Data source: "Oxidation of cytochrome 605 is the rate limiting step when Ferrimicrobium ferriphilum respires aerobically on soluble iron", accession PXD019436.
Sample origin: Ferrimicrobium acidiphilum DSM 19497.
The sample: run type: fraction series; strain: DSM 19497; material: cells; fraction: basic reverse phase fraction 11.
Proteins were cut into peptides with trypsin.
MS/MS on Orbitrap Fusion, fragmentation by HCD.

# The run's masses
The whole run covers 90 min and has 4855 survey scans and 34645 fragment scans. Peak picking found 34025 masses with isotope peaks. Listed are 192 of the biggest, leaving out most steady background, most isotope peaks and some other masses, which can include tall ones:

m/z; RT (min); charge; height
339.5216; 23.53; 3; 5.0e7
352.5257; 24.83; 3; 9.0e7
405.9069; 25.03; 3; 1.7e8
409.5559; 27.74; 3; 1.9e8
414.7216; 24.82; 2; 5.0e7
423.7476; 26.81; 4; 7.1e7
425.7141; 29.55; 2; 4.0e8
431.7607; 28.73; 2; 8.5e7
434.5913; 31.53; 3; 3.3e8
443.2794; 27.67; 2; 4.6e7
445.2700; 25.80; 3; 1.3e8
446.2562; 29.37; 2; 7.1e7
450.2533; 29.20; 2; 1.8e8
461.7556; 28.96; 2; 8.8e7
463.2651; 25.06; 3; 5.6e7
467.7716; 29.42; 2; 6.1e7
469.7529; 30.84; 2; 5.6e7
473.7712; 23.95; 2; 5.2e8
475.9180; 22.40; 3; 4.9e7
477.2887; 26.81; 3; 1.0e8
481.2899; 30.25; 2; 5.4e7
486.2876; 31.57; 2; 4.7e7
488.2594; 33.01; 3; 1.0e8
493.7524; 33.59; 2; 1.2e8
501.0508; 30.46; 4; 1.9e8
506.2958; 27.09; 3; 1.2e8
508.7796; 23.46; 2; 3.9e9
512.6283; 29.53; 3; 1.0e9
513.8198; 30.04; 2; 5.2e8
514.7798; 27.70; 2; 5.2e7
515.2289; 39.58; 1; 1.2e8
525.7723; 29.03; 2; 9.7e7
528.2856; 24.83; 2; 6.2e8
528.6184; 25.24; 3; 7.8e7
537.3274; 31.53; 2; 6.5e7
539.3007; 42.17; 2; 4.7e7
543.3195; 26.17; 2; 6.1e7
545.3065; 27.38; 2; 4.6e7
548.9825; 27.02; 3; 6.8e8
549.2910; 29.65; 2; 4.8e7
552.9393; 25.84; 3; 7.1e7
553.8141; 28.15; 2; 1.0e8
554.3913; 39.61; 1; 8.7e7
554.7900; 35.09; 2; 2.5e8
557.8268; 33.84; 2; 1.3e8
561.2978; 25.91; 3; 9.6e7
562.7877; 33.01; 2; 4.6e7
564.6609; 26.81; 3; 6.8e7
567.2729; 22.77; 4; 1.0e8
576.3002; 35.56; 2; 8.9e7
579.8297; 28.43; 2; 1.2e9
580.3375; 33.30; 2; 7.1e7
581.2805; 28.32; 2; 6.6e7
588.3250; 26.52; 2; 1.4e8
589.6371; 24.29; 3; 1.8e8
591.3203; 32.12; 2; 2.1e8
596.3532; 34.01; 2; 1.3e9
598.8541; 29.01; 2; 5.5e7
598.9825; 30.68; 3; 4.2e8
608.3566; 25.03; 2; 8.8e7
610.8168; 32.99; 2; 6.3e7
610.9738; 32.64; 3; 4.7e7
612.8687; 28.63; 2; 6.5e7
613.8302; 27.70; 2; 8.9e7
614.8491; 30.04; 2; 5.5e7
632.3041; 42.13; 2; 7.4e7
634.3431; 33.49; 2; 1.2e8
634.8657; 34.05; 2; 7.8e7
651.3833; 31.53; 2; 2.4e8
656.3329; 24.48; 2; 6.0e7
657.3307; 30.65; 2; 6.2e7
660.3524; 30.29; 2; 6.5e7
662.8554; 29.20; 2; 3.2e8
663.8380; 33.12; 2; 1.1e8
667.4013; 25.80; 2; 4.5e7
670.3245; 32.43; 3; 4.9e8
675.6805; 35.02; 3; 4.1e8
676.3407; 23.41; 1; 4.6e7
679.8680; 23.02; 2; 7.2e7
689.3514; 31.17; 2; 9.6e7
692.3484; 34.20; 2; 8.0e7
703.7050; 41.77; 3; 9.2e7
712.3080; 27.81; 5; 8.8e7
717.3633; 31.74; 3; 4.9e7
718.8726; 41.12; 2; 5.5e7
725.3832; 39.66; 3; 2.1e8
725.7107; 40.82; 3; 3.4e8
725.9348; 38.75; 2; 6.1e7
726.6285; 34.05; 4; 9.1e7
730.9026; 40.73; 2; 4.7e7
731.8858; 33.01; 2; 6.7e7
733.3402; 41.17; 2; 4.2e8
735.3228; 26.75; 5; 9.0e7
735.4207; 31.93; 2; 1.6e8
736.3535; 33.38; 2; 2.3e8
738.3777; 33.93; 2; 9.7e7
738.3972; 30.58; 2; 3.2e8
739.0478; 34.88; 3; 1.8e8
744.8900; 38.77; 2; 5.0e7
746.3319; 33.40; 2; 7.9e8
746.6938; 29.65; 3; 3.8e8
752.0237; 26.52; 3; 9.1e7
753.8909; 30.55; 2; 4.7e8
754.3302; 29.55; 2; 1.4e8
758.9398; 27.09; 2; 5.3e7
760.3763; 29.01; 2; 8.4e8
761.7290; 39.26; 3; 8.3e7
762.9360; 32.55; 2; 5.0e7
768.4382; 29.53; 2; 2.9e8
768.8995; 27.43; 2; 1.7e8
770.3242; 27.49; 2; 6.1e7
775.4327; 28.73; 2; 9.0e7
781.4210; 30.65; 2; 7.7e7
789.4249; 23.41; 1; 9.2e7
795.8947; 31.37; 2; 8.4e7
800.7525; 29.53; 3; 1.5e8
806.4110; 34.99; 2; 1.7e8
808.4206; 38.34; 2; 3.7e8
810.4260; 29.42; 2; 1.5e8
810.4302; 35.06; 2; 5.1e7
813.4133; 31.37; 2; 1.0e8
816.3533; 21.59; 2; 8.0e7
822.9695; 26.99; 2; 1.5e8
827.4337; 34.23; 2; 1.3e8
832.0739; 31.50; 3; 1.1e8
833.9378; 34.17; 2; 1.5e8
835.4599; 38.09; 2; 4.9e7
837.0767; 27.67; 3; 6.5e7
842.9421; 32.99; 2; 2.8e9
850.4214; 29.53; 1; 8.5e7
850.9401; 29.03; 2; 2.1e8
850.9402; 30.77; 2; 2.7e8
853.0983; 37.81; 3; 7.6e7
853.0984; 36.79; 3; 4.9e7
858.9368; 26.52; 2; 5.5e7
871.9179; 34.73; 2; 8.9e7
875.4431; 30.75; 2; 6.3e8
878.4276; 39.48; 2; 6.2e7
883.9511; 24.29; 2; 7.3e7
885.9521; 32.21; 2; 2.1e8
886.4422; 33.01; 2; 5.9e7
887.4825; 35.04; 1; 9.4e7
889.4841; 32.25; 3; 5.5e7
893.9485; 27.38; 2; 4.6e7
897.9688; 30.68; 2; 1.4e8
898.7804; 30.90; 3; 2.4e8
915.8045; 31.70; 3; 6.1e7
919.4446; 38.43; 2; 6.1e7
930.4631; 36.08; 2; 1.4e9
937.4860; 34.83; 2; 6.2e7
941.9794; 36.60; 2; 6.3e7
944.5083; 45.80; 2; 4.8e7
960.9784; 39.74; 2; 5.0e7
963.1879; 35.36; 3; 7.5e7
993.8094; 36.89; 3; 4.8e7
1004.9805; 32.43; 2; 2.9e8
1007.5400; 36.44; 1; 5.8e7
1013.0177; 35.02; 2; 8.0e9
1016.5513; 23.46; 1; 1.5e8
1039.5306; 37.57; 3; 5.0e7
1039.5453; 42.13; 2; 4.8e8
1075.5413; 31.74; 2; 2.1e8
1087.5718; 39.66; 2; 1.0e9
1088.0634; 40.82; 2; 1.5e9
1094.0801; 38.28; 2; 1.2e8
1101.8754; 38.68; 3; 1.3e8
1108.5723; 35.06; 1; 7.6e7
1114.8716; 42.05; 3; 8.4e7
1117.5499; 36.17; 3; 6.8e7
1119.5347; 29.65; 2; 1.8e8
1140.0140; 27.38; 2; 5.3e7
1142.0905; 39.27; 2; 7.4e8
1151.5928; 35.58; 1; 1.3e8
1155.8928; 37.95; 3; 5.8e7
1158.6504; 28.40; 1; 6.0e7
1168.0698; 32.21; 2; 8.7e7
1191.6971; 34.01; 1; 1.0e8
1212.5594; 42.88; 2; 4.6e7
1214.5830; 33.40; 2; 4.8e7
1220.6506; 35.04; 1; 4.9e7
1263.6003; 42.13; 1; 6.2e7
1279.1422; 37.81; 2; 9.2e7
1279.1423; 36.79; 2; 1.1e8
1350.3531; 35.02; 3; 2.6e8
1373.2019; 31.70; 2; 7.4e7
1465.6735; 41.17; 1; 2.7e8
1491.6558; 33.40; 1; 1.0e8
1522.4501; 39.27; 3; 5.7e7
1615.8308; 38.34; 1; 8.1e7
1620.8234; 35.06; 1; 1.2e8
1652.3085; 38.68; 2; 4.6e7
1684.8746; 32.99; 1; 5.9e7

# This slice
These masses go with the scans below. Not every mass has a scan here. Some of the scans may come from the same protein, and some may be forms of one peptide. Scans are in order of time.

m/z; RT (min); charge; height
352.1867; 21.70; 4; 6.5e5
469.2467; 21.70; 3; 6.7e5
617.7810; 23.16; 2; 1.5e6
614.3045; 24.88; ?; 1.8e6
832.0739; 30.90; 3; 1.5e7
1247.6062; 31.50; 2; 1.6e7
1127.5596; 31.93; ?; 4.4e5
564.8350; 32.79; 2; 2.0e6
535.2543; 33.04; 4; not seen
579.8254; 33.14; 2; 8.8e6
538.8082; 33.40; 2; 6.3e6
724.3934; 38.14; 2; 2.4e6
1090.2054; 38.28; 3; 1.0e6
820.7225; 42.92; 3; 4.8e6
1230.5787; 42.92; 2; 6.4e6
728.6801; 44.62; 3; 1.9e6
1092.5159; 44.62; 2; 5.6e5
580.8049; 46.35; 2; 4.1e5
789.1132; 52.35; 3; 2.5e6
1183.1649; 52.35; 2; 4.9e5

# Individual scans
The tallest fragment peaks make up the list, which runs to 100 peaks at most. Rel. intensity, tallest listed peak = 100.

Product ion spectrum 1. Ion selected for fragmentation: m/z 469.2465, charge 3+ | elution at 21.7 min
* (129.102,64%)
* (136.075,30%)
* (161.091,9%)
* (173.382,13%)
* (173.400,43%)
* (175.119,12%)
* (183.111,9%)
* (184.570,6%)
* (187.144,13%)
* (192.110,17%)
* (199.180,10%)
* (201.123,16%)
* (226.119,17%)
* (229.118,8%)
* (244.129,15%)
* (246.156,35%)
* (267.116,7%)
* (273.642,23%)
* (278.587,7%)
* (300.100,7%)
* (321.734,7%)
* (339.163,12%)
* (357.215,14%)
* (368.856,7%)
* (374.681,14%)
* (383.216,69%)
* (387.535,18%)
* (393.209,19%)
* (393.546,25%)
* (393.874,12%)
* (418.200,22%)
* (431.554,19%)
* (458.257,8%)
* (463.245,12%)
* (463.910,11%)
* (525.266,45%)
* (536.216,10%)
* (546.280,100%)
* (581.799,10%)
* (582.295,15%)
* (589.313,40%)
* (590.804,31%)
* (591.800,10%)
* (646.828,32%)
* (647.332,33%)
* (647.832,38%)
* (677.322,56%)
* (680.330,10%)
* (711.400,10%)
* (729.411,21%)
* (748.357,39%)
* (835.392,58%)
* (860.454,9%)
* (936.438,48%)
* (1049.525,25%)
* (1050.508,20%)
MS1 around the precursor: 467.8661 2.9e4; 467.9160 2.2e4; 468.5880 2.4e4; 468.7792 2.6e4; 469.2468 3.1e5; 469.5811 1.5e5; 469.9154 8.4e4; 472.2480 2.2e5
Match: LDKLTSAMYHAR (99%)
Source protein: Heavy metal-binding domain-containing protein (FEAC_28580, A0A0D8FQK1)
Labelled peaks:
ion	m/z
Imm-Y	136.075
y1+	175.119
y3++	192.110
a2+	201.123
b2+	229.118
DK internal	244.129
y2+	246.156
y4++	273.642
y5++	339.163
b3+	357.215
y6++	374.681
y3+	383.216
y10+++	393.209
y10+++ M+1	393.546
y7++	418.200
y11+++	431.554
parent-H2O+++	463.245
y9++	525.266
y4+	546.280
y10++	589.313
y11++	646.828
y11++ M+1	647.332
y11++ M+2	647.832
y5+	677.322
b7-H2O+	711.400
b7+	729.411
y6+	748.357
y7+	835.392
b8+	860.454
y8+	936.438
y9+	1049.525

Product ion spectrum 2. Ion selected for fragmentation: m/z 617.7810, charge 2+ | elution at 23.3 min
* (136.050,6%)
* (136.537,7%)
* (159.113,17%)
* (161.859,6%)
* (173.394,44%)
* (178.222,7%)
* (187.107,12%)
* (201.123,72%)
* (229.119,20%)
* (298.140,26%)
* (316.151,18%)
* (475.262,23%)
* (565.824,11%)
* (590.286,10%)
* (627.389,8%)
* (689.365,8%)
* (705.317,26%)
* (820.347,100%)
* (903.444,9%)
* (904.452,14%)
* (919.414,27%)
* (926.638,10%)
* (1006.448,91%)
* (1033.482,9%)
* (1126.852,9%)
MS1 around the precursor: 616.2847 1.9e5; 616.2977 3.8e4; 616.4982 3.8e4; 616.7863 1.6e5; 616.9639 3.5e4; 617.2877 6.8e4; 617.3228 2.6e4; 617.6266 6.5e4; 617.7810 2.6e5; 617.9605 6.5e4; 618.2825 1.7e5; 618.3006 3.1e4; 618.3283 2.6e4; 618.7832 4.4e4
Match: DISVDDDGSVGR (99%)
Source protein: Polyribonucleotide nucleotidyltransferase (pnp, A0A0D8FYI0)
Labelled peaks:
ion	m/z
SV-CO internal	159.113
SV internal	187.107
a2+	201.123
b2+	229.119
b3-H2O+	298.140
b3+	316.151
y5+	475.262
y6+	590.286
y7+	705.317
y8+	820.347
y9+	919.414
y10+	1006.448

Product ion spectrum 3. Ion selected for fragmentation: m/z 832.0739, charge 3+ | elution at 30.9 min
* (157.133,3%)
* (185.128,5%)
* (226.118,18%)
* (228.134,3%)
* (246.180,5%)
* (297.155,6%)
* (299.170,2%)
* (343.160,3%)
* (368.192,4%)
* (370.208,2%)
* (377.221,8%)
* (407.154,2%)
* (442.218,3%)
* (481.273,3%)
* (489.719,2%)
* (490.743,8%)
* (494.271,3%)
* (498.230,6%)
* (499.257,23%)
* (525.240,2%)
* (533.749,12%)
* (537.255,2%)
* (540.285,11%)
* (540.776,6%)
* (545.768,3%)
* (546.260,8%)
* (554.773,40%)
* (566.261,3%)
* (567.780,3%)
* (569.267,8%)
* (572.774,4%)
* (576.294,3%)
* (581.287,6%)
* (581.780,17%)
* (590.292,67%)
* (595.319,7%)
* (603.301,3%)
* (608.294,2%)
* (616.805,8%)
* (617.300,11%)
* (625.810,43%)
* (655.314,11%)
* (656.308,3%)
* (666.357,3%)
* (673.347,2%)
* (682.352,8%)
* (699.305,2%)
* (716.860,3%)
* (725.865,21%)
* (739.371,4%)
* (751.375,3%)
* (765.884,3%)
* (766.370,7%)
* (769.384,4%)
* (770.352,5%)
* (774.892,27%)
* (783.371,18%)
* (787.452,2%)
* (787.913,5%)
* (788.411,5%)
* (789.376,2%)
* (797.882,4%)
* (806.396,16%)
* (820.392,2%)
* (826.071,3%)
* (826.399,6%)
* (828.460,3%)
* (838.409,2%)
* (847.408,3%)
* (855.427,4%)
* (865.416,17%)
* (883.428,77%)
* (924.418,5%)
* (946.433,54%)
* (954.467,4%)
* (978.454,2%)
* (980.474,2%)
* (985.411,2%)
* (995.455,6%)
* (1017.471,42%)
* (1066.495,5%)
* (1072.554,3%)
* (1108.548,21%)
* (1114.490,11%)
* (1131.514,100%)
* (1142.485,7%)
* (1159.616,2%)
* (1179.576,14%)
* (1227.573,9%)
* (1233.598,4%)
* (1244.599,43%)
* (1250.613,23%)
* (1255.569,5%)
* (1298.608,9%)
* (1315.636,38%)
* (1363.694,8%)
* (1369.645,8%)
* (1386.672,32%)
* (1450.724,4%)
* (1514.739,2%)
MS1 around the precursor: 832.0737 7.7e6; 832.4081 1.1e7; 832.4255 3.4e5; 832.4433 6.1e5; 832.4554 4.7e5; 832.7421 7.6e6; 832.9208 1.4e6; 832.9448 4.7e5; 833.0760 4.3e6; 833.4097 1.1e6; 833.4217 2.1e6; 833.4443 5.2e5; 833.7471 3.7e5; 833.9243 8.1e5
Match: RGYTTEQVLSDLEQREPESEK (60%)
Source protein: Phosphoribulokinase (prk, A0A0D8FVP7), if the peptide is right
Labelled peaks:
ion	m/z
y9++	566.261
b11-H2O++	616.805
b11-NH3++	617.300
b11++	625.810
b12-H2O++	673.347
b12++	682.352
parent-H2O+++	826.071
parent-NH3+++	826.399
b18++	1066.495
y9-NH3+	1114.490
y9+	1131.514
y10-NH3+	1227.573
b11-NH3+	1233.598
y10+	1244.599
b11+	1250.613
b12+	1363.694

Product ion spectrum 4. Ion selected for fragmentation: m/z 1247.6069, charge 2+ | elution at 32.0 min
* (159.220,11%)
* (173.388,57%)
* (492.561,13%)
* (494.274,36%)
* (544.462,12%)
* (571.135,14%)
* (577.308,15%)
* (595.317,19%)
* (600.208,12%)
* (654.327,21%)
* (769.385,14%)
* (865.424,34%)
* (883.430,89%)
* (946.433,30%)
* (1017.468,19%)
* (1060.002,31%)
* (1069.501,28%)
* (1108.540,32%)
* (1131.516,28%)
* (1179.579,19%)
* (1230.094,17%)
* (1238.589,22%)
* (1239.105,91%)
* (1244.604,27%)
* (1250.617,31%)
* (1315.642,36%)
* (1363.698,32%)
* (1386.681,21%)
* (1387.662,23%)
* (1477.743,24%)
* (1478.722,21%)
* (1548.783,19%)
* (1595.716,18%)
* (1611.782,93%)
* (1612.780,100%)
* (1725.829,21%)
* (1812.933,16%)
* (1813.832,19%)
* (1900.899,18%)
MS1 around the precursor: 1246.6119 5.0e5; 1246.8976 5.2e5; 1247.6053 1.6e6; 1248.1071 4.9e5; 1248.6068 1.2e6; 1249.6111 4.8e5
Match: RGYTTEQVLSDLEQREPESEK (60%)
Source protein: Phosphoribulokinase (prk, A0A0D8FVP7), if the peptide is right
Labelled peaks:
ion	m/z
y9+	1131.516
parent-H2O++	1238.589
parent-NH3++	1239.105
y10+	1244.604
b11+	1250.617
b12+	1363.698

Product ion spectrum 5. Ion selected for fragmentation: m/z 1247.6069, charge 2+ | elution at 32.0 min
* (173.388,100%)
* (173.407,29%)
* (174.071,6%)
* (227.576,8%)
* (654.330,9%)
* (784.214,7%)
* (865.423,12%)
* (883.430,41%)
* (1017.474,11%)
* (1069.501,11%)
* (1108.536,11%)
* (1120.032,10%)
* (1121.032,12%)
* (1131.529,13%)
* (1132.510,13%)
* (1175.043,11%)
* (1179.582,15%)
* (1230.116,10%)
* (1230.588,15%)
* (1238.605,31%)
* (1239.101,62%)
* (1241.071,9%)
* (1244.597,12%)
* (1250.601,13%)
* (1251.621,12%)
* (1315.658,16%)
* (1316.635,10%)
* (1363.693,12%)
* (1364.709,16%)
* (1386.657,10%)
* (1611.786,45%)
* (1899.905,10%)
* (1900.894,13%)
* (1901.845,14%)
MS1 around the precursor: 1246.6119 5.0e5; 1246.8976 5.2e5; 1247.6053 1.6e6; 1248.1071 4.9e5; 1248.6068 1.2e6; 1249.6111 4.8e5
Match: RGYTTEQVLSDLEQREPESEK (60%)
Source protein: Phosphoribulokinase (prk, A0A0D8FVP7), if the peptide is right
Labelled peaks:
ion	m/z
y9+	1131.529
y19-NH3++	1132.510
parent-H2O++	1238.605
parent-NH3++	1239.101
y10+	1244.597
b11+	1250.601
b12+	1363.693

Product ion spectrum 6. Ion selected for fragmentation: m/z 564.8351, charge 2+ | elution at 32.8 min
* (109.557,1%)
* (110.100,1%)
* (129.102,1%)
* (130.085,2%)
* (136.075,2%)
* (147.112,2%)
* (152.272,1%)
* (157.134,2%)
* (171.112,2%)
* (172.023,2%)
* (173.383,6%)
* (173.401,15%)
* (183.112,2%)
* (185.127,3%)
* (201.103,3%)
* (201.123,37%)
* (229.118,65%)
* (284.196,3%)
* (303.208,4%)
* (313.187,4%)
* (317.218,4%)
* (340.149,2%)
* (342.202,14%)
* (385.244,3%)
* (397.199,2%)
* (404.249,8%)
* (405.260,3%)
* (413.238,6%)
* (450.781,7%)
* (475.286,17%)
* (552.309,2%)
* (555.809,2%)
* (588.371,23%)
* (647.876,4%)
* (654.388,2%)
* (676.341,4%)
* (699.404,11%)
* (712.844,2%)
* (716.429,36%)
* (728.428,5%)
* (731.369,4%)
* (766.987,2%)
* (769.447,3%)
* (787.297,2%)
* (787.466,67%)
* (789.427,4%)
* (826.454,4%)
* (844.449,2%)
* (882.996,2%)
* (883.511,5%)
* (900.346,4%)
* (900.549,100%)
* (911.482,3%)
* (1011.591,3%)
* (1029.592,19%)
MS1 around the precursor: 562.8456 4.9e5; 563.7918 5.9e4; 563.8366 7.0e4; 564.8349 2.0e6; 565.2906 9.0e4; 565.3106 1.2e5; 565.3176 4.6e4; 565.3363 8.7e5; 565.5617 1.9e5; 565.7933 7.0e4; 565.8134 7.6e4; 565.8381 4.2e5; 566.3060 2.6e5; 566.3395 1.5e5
Match: VELAQLASGLK (99%)
Source protein: Polymerase/histidinol phosphatase N-terminal domain-containing protein (FEAC_09890, A0A0D8FYB4)
Labelled peaks:
ion	m/z
y1-H2O+	129.102
y1-NH3+	130.085
y1+	147.112
LA-CO internal	157.134
GL internal	171.112
LA internal	185.127
a2+	201.123
b2+	229.118
LAQ internal	313.187
y3+	317.218
b3+	342.202
a4+	385.244
y4+	404.249
b4+	413.238
y9++	450.781
y5+	475.286
y6+	588.371
y7-NH3+	699.404
y7+	716.429
y8+	787.466
y9+	900.549
y10-H2O+	1011.591
y10+	1029.592

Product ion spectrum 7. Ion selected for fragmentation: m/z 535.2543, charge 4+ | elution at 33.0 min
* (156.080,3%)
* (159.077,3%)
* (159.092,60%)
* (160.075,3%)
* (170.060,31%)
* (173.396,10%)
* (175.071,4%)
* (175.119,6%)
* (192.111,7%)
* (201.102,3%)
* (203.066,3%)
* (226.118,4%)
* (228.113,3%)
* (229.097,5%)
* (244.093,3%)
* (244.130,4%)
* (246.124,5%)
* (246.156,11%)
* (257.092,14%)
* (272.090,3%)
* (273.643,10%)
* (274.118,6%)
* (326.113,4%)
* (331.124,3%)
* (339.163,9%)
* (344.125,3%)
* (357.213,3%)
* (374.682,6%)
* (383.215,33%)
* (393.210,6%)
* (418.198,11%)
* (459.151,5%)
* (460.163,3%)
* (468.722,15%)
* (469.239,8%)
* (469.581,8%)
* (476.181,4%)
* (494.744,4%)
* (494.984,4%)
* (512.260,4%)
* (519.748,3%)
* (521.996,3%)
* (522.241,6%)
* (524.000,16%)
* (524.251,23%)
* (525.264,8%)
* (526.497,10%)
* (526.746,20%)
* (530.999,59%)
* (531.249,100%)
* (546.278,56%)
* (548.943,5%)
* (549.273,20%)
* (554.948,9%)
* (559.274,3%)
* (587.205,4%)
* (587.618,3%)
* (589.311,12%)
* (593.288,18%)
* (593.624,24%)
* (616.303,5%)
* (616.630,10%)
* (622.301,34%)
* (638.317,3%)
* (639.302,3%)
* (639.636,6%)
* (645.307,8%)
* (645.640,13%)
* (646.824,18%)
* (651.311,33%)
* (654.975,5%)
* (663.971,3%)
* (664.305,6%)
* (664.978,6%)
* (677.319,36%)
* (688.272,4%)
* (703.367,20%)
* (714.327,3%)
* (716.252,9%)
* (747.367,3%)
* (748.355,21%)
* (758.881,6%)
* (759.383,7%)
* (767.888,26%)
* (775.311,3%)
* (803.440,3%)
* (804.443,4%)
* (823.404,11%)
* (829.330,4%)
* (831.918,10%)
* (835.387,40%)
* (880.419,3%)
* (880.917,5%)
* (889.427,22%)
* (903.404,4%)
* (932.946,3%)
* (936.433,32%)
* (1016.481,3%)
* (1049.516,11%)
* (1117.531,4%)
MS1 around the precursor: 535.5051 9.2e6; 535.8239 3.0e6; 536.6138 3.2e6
Compared with scan 1, the neutral mass is about 732.27 Da heavier. Shared peaks include scan 1's y7+, y7++, y8+, y9+, y9++, y10++, y10+++ and y11++.
Match: WSSN(deam)QELDKLTSAMYHAR (95%)
Source protein: Heavy metal-binding domain-containing protein (FEAC_28580, A0A0D8FQK1)
Labelled peaks:
ion	m/z
SA internal	159.077
Imm-W	159.092
SS internal	175.071
y1+	175.119
y3++	192.111
SN(deam) internal	203.066
N(deam)Q internal	244.093
DK internal	244.130
a2+	246.124
y2+	246.156
y4++	273.643
b2+	274.118
SN(deam)Q internal	331.124
y5++	339.163
LDK internal	357.213
y6++	374.682
y3+	383.215
y10+++	393.210
y7++	418.198
b4-NH3+	459.151
y8++	468.722
b4+	476.181
y13+++	512.260
y9++	525.264
parent-NH3++++	530.999
parent-NH3++++ M+1	531.249
y4+	546.278
y14+++	554.948
b5-NH3+	587.205
y10++	589.311
y15+++	593.288
y15+++ M+1	593.624
y16+++	622.301
y11-NH3++	638.317
y11++	646.824
y17+++	651.311
y5+	677.319
y12++	703.367
b6-NH3+	716.252
y6+	748.355
y13-H2O++	758.881
y13-H2O++ M+1	759.383
y13++	767.888
y14-NH3++	823.404
b7-NH3+	829.330
y14++	831.918
y7+	835.387
y15-H2O++	880.419
y15-NH3++	880.917
y15++	889.427
y16++	932.946
y8+	936.433
y9+	1049.516

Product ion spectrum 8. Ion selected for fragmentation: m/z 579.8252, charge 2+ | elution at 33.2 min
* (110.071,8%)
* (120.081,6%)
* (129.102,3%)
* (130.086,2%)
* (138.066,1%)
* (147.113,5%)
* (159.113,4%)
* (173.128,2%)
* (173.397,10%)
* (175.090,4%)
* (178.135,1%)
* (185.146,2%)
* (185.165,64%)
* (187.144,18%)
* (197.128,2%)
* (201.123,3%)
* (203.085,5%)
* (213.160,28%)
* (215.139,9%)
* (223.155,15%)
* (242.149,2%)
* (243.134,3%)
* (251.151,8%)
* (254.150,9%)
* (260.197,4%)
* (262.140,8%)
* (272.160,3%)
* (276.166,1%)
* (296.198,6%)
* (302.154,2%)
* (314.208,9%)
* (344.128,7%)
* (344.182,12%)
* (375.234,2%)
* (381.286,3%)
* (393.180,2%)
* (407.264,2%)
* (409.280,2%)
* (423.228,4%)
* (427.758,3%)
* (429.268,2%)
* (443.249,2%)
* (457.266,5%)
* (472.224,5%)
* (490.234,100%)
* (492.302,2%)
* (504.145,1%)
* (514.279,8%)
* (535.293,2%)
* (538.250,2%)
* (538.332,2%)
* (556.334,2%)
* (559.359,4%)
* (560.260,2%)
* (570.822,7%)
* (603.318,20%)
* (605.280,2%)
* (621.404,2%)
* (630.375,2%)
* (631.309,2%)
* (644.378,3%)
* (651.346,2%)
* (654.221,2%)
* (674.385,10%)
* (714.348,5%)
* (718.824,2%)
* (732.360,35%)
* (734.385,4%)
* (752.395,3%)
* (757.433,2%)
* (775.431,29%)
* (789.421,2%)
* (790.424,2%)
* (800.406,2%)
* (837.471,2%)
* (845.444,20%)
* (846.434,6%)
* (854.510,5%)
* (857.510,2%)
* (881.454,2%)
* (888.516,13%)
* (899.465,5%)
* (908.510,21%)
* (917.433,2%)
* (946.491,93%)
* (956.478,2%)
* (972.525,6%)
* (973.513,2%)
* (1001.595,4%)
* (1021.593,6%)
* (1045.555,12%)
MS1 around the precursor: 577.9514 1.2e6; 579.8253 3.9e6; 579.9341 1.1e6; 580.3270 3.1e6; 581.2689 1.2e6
Match: IVTIQ(deam)IPMDK (99%)
Source protein: Polyribonucleotide nucleotidyltransferase (pnp, A0A0D8FYI0)
Labelled peaks:
ion	m/z
y1-H2O+	129.102
y1-NH3+	130.086
y1+	147.113
VT-CO internal	173.128
a2+	185.165
TI-CO internal	187.144
TI-H2O internal	197.128
VT internal	201.123
b2+	213.160
TI internal	215.139
IQ(deam) internal	243.134
y2+	262.140
b3-H2O+	296.198
b3+	314.208
PMD internal	344.128
TIQ(deam) internal	344.182
y3+	393.180
b4-H2O+	409.280
y7++	423.228
VTIQ(deam) internal	443.249
TIQ(deam)I internal	457.266
y4-H2O+	472.224
y4+	490.234
y9-H2O++	514.279
b5+	556.334
parent-H2O++	570.822
y5+	603.318
y6-H2O+	714.348
y6+	732.360
y7+	845.444
y8+	946.491
y9+	1045.555

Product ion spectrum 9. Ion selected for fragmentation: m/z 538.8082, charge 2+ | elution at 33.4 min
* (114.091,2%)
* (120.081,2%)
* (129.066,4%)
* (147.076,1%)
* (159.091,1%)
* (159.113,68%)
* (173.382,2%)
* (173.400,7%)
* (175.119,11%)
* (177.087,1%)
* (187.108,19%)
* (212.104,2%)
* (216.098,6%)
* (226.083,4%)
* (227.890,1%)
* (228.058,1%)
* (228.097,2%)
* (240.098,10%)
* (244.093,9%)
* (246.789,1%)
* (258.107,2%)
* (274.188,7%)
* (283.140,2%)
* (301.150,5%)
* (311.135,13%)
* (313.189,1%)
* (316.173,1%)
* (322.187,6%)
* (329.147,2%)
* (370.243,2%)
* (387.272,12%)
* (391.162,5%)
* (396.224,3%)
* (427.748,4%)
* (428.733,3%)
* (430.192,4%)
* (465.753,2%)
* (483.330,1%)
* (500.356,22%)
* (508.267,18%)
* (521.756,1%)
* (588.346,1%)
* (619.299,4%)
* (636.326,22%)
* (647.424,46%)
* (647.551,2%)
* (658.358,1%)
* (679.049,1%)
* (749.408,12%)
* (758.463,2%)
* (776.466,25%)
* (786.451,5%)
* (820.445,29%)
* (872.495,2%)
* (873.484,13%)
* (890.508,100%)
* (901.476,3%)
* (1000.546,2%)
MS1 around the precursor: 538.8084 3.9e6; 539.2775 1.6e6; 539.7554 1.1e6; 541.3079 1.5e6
Match: SVNEFLLVR (99%)
Source protein: Heavy metal-binding domain-containing protein (FEAC_28580, A0A0D8FQK1)
Labelled peaks:
ion	m/z
Imm-F	120.081
a2+	159.113
y1+	175.119
b2+	187.108
NE-CO internal	216.098
NE-H2O internal	226.083
NE internal	244.093
y2+	274.188
b3-H2O+	283.140
b3+	301.150
y3-NH3+	370.243
y3+	387.272
NEF internal	391.162
b4+	430.192
y4-NH3+	483.330
y4+	500.356
y5+	647.424
y6-H2O+	758.463
y6+	776.466
y7-H2O+	872.495
y7-NH3+	873.484
y7+	890.508

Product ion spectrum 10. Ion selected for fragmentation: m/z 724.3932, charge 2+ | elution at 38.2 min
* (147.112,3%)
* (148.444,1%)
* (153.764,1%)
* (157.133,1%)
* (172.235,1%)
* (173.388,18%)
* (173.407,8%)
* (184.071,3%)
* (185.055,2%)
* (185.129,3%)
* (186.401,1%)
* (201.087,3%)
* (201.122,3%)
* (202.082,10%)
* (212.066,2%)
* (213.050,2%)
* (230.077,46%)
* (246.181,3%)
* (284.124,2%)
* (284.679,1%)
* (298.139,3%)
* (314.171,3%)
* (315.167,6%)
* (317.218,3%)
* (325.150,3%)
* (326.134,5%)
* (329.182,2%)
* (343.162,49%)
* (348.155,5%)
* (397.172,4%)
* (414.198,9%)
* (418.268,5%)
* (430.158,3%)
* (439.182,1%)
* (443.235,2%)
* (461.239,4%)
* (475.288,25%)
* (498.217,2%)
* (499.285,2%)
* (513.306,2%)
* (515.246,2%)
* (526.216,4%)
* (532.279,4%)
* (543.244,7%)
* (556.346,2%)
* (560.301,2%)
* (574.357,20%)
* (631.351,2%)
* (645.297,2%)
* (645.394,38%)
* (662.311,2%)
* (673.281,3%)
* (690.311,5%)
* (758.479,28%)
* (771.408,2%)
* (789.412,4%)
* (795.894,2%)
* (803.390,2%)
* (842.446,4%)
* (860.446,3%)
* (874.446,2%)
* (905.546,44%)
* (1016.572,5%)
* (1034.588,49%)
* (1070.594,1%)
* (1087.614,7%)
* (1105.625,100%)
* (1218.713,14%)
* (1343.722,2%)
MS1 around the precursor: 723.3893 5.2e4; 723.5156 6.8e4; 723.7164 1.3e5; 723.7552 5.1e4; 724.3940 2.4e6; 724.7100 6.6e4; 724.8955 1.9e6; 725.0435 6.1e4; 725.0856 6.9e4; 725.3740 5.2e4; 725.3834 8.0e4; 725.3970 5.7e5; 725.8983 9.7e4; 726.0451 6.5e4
Match: NDIAEFIAVGTAVK (99%)
Source protein: Heavy metal-binding domain-containing protein (FEAC_28580, A0A0D8FQK1)
Labelled peaks:
ion	m/z
y1+	147.112
IA-CO internal	157.133
IA internal	185.129
AE internal	201.087
a2+	202.082
b2-H2O+	212.066
b2-NH3+	213.050
b2+	230.077
y2+	246.181
IAE internal	314.171
a3+	315.167
y3+	317.218
b3-H2O+	325.150
b3-NH3+	326.134
AVGT internal	329.182
b3+	343.162
AEF internal	348.155
b4-NH3+	397.172
b4+	414.198
y4+	418.268
IAEF internal	461.239
y5+	475.288
a5+	515.246
b5-NH3+	526.216
b5+	543.244
y6-H2O+	556.346
y6+	574.357
y7+	645.394
a6+	662.311
b6-NH3+	673.281
b6+	690.311
y8+	758.479
b7+	803.390
y9+	905.546
y10-H2O+	1016.572
y10+	1034.588
y11-H2O+	1087.614
y11+	1105.625
y12+	1218.713

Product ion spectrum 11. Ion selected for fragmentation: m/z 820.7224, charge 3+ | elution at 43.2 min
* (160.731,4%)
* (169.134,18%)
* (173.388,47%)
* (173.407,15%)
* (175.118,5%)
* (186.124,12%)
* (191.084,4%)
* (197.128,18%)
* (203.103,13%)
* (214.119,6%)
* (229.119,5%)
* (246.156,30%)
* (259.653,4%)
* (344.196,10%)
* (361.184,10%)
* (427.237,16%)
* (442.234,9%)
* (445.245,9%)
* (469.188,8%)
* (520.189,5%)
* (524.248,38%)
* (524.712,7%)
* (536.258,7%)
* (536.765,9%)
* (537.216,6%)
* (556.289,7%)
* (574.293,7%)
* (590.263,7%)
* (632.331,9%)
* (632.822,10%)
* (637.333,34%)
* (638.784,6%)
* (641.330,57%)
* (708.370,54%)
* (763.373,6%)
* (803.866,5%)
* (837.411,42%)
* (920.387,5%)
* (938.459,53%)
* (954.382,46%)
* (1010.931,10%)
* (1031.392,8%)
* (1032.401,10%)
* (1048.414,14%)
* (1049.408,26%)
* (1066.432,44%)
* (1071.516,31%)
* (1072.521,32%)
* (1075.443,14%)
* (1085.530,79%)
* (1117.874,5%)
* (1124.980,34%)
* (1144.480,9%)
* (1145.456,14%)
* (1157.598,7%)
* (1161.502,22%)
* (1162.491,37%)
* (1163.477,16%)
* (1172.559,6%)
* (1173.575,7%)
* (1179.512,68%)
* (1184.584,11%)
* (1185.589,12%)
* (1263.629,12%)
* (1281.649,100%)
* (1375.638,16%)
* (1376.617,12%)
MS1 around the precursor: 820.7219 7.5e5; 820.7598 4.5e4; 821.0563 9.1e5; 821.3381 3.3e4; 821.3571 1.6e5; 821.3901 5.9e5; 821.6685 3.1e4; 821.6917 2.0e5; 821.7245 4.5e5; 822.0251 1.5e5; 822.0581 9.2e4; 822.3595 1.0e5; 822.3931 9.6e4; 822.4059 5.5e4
Match: SMGNFGQNTEIPVFTEALYDAR (99%)
Source protein: Heavy metal-binding domain-containing protein (FEAC_28580, A0A0D8FQK1)
Labelled peaks:
ion	m/z
PV-CO internal	169.134
y1+	175.118
a2+	191.084
PV internal	197.128
y2+	246.156
PVF internal	344.196
y3+	361.184
PVFT internal	445.245
b5-NH3+	520.189
y4+	524.248
b5+	537.216
y11-H2O++	632.331
y11-NH3++	632.822
y5+	637.333
y11++	641.330
y6+	708.370
y7+	837.411
y8+	938.459
b10-H2O+	1048.414
b10-NH3+	1049.408
b10+	1066.432
y9+	1085.530
b11-H2O+	1161.502
b11-NH3+	1162.491
b11+	1179.512
y11-H2O+	1263.629
y11+	1281.649
b13+	1375.638

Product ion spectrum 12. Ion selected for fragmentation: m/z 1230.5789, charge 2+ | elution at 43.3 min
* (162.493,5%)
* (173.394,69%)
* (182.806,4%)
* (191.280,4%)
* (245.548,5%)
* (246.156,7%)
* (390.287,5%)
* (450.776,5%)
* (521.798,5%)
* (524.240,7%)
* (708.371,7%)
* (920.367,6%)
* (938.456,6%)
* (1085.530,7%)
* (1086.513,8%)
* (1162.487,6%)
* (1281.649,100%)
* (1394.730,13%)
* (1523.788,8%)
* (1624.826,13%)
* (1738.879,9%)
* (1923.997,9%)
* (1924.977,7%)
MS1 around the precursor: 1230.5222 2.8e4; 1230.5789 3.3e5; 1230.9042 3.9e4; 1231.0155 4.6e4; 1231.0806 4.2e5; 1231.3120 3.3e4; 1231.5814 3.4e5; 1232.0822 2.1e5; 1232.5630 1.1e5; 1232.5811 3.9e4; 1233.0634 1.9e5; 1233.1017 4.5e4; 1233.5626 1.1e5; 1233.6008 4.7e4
Same neutral mass as scan 11, at another charge and at about the same time. Shared peaks include that scan's y2+, y4+, y6+, y8+, y9+ and y11+.
Match: SMGNFGQNTEIPVFTEALYDAR (90%)
Source protein: Heavy metal-binding domain-containing protein (FEAC_28580, A0A0D8FQK1)
Labelled peaks:
ion	m/z
y2+	246.156
y4+	524.240
y6+	708.371
b9-NH3+	920.367
y8+	938.456
y9+	1085.530
b11-NH3+	1162.487
y11+	1281.649
y12+	1394.730
y13+	1523.788
y14+	1624.826
y15+	1738.879

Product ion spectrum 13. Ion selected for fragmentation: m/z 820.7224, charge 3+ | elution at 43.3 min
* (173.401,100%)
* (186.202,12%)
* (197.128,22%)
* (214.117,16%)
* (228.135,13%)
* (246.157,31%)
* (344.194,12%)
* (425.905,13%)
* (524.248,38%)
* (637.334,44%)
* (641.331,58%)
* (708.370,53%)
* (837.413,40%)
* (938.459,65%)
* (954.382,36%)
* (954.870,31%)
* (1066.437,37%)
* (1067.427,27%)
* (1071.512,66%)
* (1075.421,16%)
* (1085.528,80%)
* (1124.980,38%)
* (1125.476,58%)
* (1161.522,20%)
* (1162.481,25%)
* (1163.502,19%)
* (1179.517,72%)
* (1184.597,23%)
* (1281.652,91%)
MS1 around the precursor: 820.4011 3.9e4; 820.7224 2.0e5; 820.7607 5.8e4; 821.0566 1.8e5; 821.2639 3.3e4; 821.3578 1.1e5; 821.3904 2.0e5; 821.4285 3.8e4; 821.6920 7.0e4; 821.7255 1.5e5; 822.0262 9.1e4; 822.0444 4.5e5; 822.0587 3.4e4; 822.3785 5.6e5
The same precursor as scan 11 and at about the same time. Recurring here: scan 11's y4+, y5+, y6+, y7+, y8+, y9+, y11+ and y11++.
Match: SMGNFGQNTEIPVFTEALYDAR (90%)
Source protein: Heavy metal-binding domain-containing protein (FEAC_28580, A0A0D8FQK1)
Labelled peaks:
ion	m/z
PV internal	197.128
y2+	246.157
y4+	524.248
y5+	637.334
y11++	641.331
y6+	708.370
y7+	837.413
y8+	938.459
b10+	1066.437
y9+	1085.528
b11-NH3+	1162.481
b11+	1179.517
y10+	1184.597
y11+	1281.652

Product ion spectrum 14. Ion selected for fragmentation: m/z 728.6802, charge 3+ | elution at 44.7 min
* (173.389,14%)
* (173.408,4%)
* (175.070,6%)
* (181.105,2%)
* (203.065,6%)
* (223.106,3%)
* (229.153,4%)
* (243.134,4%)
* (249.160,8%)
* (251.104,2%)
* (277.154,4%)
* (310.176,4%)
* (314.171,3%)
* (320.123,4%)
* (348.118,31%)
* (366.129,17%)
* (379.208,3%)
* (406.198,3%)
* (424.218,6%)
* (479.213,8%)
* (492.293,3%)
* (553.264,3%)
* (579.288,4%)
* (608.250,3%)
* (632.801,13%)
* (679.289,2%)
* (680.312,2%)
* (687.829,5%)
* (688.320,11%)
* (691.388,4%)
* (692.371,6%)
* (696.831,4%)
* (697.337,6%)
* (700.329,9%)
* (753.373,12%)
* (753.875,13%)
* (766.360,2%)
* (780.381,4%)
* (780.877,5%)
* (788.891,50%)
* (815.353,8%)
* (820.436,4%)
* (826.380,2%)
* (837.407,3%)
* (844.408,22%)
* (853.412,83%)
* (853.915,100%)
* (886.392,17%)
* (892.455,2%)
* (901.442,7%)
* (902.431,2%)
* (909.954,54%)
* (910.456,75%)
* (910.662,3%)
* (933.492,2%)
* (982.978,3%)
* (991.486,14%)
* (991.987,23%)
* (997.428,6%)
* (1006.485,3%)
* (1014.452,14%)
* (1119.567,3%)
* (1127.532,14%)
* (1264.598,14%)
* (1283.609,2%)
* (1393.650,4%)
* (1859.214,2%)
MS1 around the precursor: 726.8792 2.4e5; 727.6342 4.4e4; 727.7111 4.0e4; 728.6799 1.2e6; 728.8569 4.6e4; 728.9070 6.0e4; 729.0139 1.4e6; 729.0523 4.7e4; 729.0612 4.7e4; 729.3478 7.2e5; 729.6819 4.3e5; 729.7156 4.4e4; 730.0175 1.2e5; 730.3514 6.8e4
Match: DSYLEALQHLQADFENYK (99%)
Source protein: Protein GrpE (grpE, A0A0D8FVC0)
Labelled peaks:
ion	m/z
a2+	175.070
b2+	203.065
SY-CO internal	223.106
LE internal	243.134
YL-CO internal	249.160
SY internal	251.104
YL internal	277.154
y2+	310.176
LEA internal	314.171
b3-H2O+	348.118
b3+	366.129
LQH internal	379.208
YLE internal	406.198
y3+	424.218
b4+	479.213
LQHL internal	492.293
y4+	553.264
b5+	608.250
y10++	632.801
b6+	679.289
y11-H2O++	687.829
y11-NH3++	688.320
y11++	696.831
y11++ M+1	697.337
y5+	700.329
y12++	753.373
y12++ M+1	753.875
y13-NH3++	780.381
y13-NH3++ M+1	780.877
y13++	788.891
y6+	815.353
y14-H2O++	844.408
y14++	853.412
y14++ M+1	853.915
y7+	886.392
y15-NH3++	901.442
b8-H2O+	902.431
y15++	909.954
y15++ M+1	910.456
y16-NH3++	982.978
y16++	991.486
y16++ M+1	991.987
y8-NH3+	997.428
y8+	1014.452
y9+	1127.532
y10+	1264.598

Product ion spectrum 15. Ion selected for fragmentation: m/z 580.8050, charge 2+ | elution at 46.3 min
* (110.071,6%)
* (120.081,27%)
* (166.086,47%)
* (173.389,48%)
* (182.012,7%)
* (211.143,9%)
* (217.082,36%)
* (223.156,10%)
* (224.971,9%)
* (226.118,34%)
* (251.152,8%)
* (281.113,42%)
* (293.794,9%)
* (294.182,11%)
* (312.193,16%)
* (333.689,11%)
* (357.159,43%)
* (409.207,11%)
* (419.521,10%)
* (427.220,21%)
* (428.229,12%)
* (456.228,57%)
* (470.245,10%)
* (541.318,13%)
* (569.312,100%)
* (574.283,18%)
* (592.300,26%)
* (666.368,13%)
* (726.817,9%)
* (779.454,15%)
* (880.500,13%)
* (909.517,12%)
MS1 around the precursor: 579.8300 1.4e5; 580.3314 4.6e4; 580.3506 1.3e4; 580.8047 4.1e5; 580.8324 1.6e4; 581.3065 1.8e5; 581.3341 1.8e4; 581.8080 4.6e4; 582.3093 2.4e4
Match: PQMVLPLTDF (99%)
Source protein: Heavy metal-binding domain-containing protein (FEAC_28580, A0A0D8FQK1)
Labelled peaks:
ion	m/z
Imm-F	120.081
y1+	166.086
LP internal	211.143
TD internal	217.082
b2+	226.118
y2+	281.113
PLT-H2O internal	294.182
PLT internal	312.193
b3+	357.159
PLTD internal	427.220
b4+	456.228
a5+	541.318
b5+	569.312
y5-H2O+	574.283
y5+	592.300
b6+	666.368
b7+	779.454
b8+	880.500

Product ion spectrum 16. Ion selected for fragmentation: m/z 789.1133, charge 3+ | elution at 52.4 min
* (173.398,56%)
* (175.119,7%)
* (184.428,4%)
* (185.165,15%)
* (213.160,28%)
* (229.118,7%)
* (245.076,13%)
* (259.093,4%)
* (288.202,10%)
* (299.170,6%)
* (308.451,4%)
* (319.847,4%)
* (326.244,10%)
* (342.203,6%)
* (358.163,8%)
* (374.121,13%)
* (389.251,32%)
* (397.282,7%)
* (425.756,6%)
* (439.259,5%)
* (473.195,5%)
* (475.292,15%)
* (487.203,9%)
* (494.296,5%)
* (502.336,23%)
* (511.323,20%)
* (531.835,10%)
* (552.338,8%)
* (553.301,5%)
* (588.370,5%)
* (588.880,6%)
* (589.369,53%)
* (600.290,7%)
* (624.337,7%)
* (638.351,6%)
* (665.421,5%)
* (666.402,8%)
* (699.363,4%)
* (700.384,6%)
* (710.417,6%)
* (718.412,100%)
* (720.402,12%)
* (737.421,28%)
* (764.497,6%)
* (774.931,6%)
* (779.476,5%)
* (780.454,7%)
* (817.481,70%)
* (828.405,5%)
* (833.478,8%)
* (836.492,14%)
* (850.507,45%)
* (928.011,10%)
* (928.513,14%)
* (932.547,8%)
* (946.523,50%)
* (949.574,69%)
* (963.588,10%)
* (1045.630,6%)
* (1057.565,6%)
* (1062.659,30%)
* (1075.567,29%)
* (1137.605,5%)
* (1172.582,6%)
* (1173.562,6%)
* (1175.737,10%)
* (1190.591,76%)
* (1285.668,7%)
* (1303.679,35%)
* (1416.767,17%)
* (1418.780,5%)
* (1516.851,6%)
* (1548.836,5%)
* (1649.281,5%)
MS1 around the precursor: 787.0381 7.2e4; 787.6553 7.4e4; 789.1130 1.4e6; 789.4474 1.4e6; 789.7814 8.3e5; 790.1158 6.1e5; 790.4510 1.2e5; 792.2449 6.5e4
Match: LVIANPELVLLDEEVESLTLR (99%)
Source protein: ATP synthase epsilon chain (atpC, A0A0D8FWQ8)
Labelled peaks:
ion	m/z
y1+	175.119
a2+	185.165
b2+	213.160
LD internal	229.118
DE internal	245.076
EE internal	259.093
y2+	288.202
IAN internal	299.170
b3+	326.244
ELV internal	342.203
LDE internal	358.163
DEE internal	374.121
y3+	389.251
b4+	397.282
PELV internal	439.259
LDEE internal	487.203
b5-NH3+	494.296
y4+	502.336
b5+	511.323
PELVL internal	552.338
y5+	589.369
PELVLL internal	665.421
y6+	718.412
b7+	737.421
y7+	817.481
b8-NH3+	833.478
b8+	850.507
y16++	928.011
y8-H2O+	928.513
b9-NH3+	932.547
y8+	946.523
b9+	949.574
b10-NH3+	1045.630
y9-H2O+	1057.565
b10+	1062.659
y9+	1075.567
y10-H2O+	1172.582
y10-NH3+	1173.562
b11+	1175.737
y10+	1190.591
y11-H2O+	1285.668
y11+	1303.679
y12+	1416.767

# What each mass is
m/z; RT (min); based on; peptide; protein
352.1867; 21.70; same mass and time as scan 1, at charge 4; LDKLTSAMYHAR; Heavy metal-binding domain-containing protein (A0A0D8FQK1)
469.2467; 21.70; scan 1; LDKLTSAMYHAR; Heavy metal-binding domain-containing protein (A0A0D8FQK1)
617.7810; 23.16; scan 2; DISVDDDGSVGR; pnp
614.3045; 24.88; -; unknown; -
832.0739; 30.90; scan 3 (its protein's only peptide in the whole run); RGYTTEQVLSDLEQREPESEK (uncertain); prk, if the peptide is right (rests on one peptide)
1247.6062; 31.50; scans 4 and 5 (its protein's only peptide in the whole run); RGYTTEQVLSDLEQREPESEK (uncertain); prk, if the peptide is right (rests on one peptide)
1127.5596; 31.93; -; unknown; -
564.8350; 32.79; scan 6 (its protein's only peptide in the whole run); VELAQLASGLK; Polymerase/histidinol phosphatase N-terminal domain-containing protein (A0A0D8FYB4) (rests on one peptide)
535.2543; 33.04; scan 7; WSSN(deam)QELDKLTSAMYHAR; Heavy metal-binding domain-containing protein (A0A0D8FQK1)
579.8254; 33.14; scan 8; IVTIQ(deam)IPMDK; pnp
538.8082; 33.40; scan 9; SVNEFLLVR; Heavy metal-binding domain-containing protein (A0A0D8FQK1)
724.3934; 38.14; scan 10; NDIAEFIAVGTAVK; Heavy metal-binding domain-containing protein (A0A0D8FQK1)
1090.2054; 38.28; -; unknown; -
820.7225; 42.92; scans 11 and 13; SMGNFGQNTEIPVFTEALYDAR; Heavy metal-binding domain-containing protein (A0A0D8FQK1)
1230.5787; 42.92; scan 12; SMGNFGQNTEIPVFTEALYDAR; Heavy metal-binding domain-containing protein (A0A0D8FQK1)
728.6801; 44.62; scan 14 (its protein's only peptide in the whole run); DSYLEALQHLQADFENYK; grpE (rests on one peptide)
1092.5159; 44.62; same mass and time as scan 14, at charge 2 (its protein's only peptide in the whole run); DSYLEALQHLQADFENYK; grpE (rests on one peptide)
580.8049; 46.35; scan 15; PQMVLPLTDF; Heavy metal-binding domain-containing protein (A0A0D8FQK1)
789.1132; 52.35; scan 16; LVIANPELVLLDEEVESLTLR; atpC
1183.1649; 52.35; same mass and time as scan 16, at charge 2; LVIANPELVLLDEEVESLTLR; atpC

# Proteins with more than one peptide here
- Scans 1, 7, 9, 10, 11, 12, 13 and 15: 6 peptides of Heavy metal-binding domain-containing protein (FEAC_28580, A0A0D8FQK1). These scans cover residues 38-46, 71-88, 121-134, 188-209 and 266-275 of its 275 residues.
- Scans 2 and 8: 2 peptides of Polyribonucleotide nucleotidyltransferase (pnp, A0A0D8FYI0). These scans cover residues 576-585 and 607-618 of its 768 residues.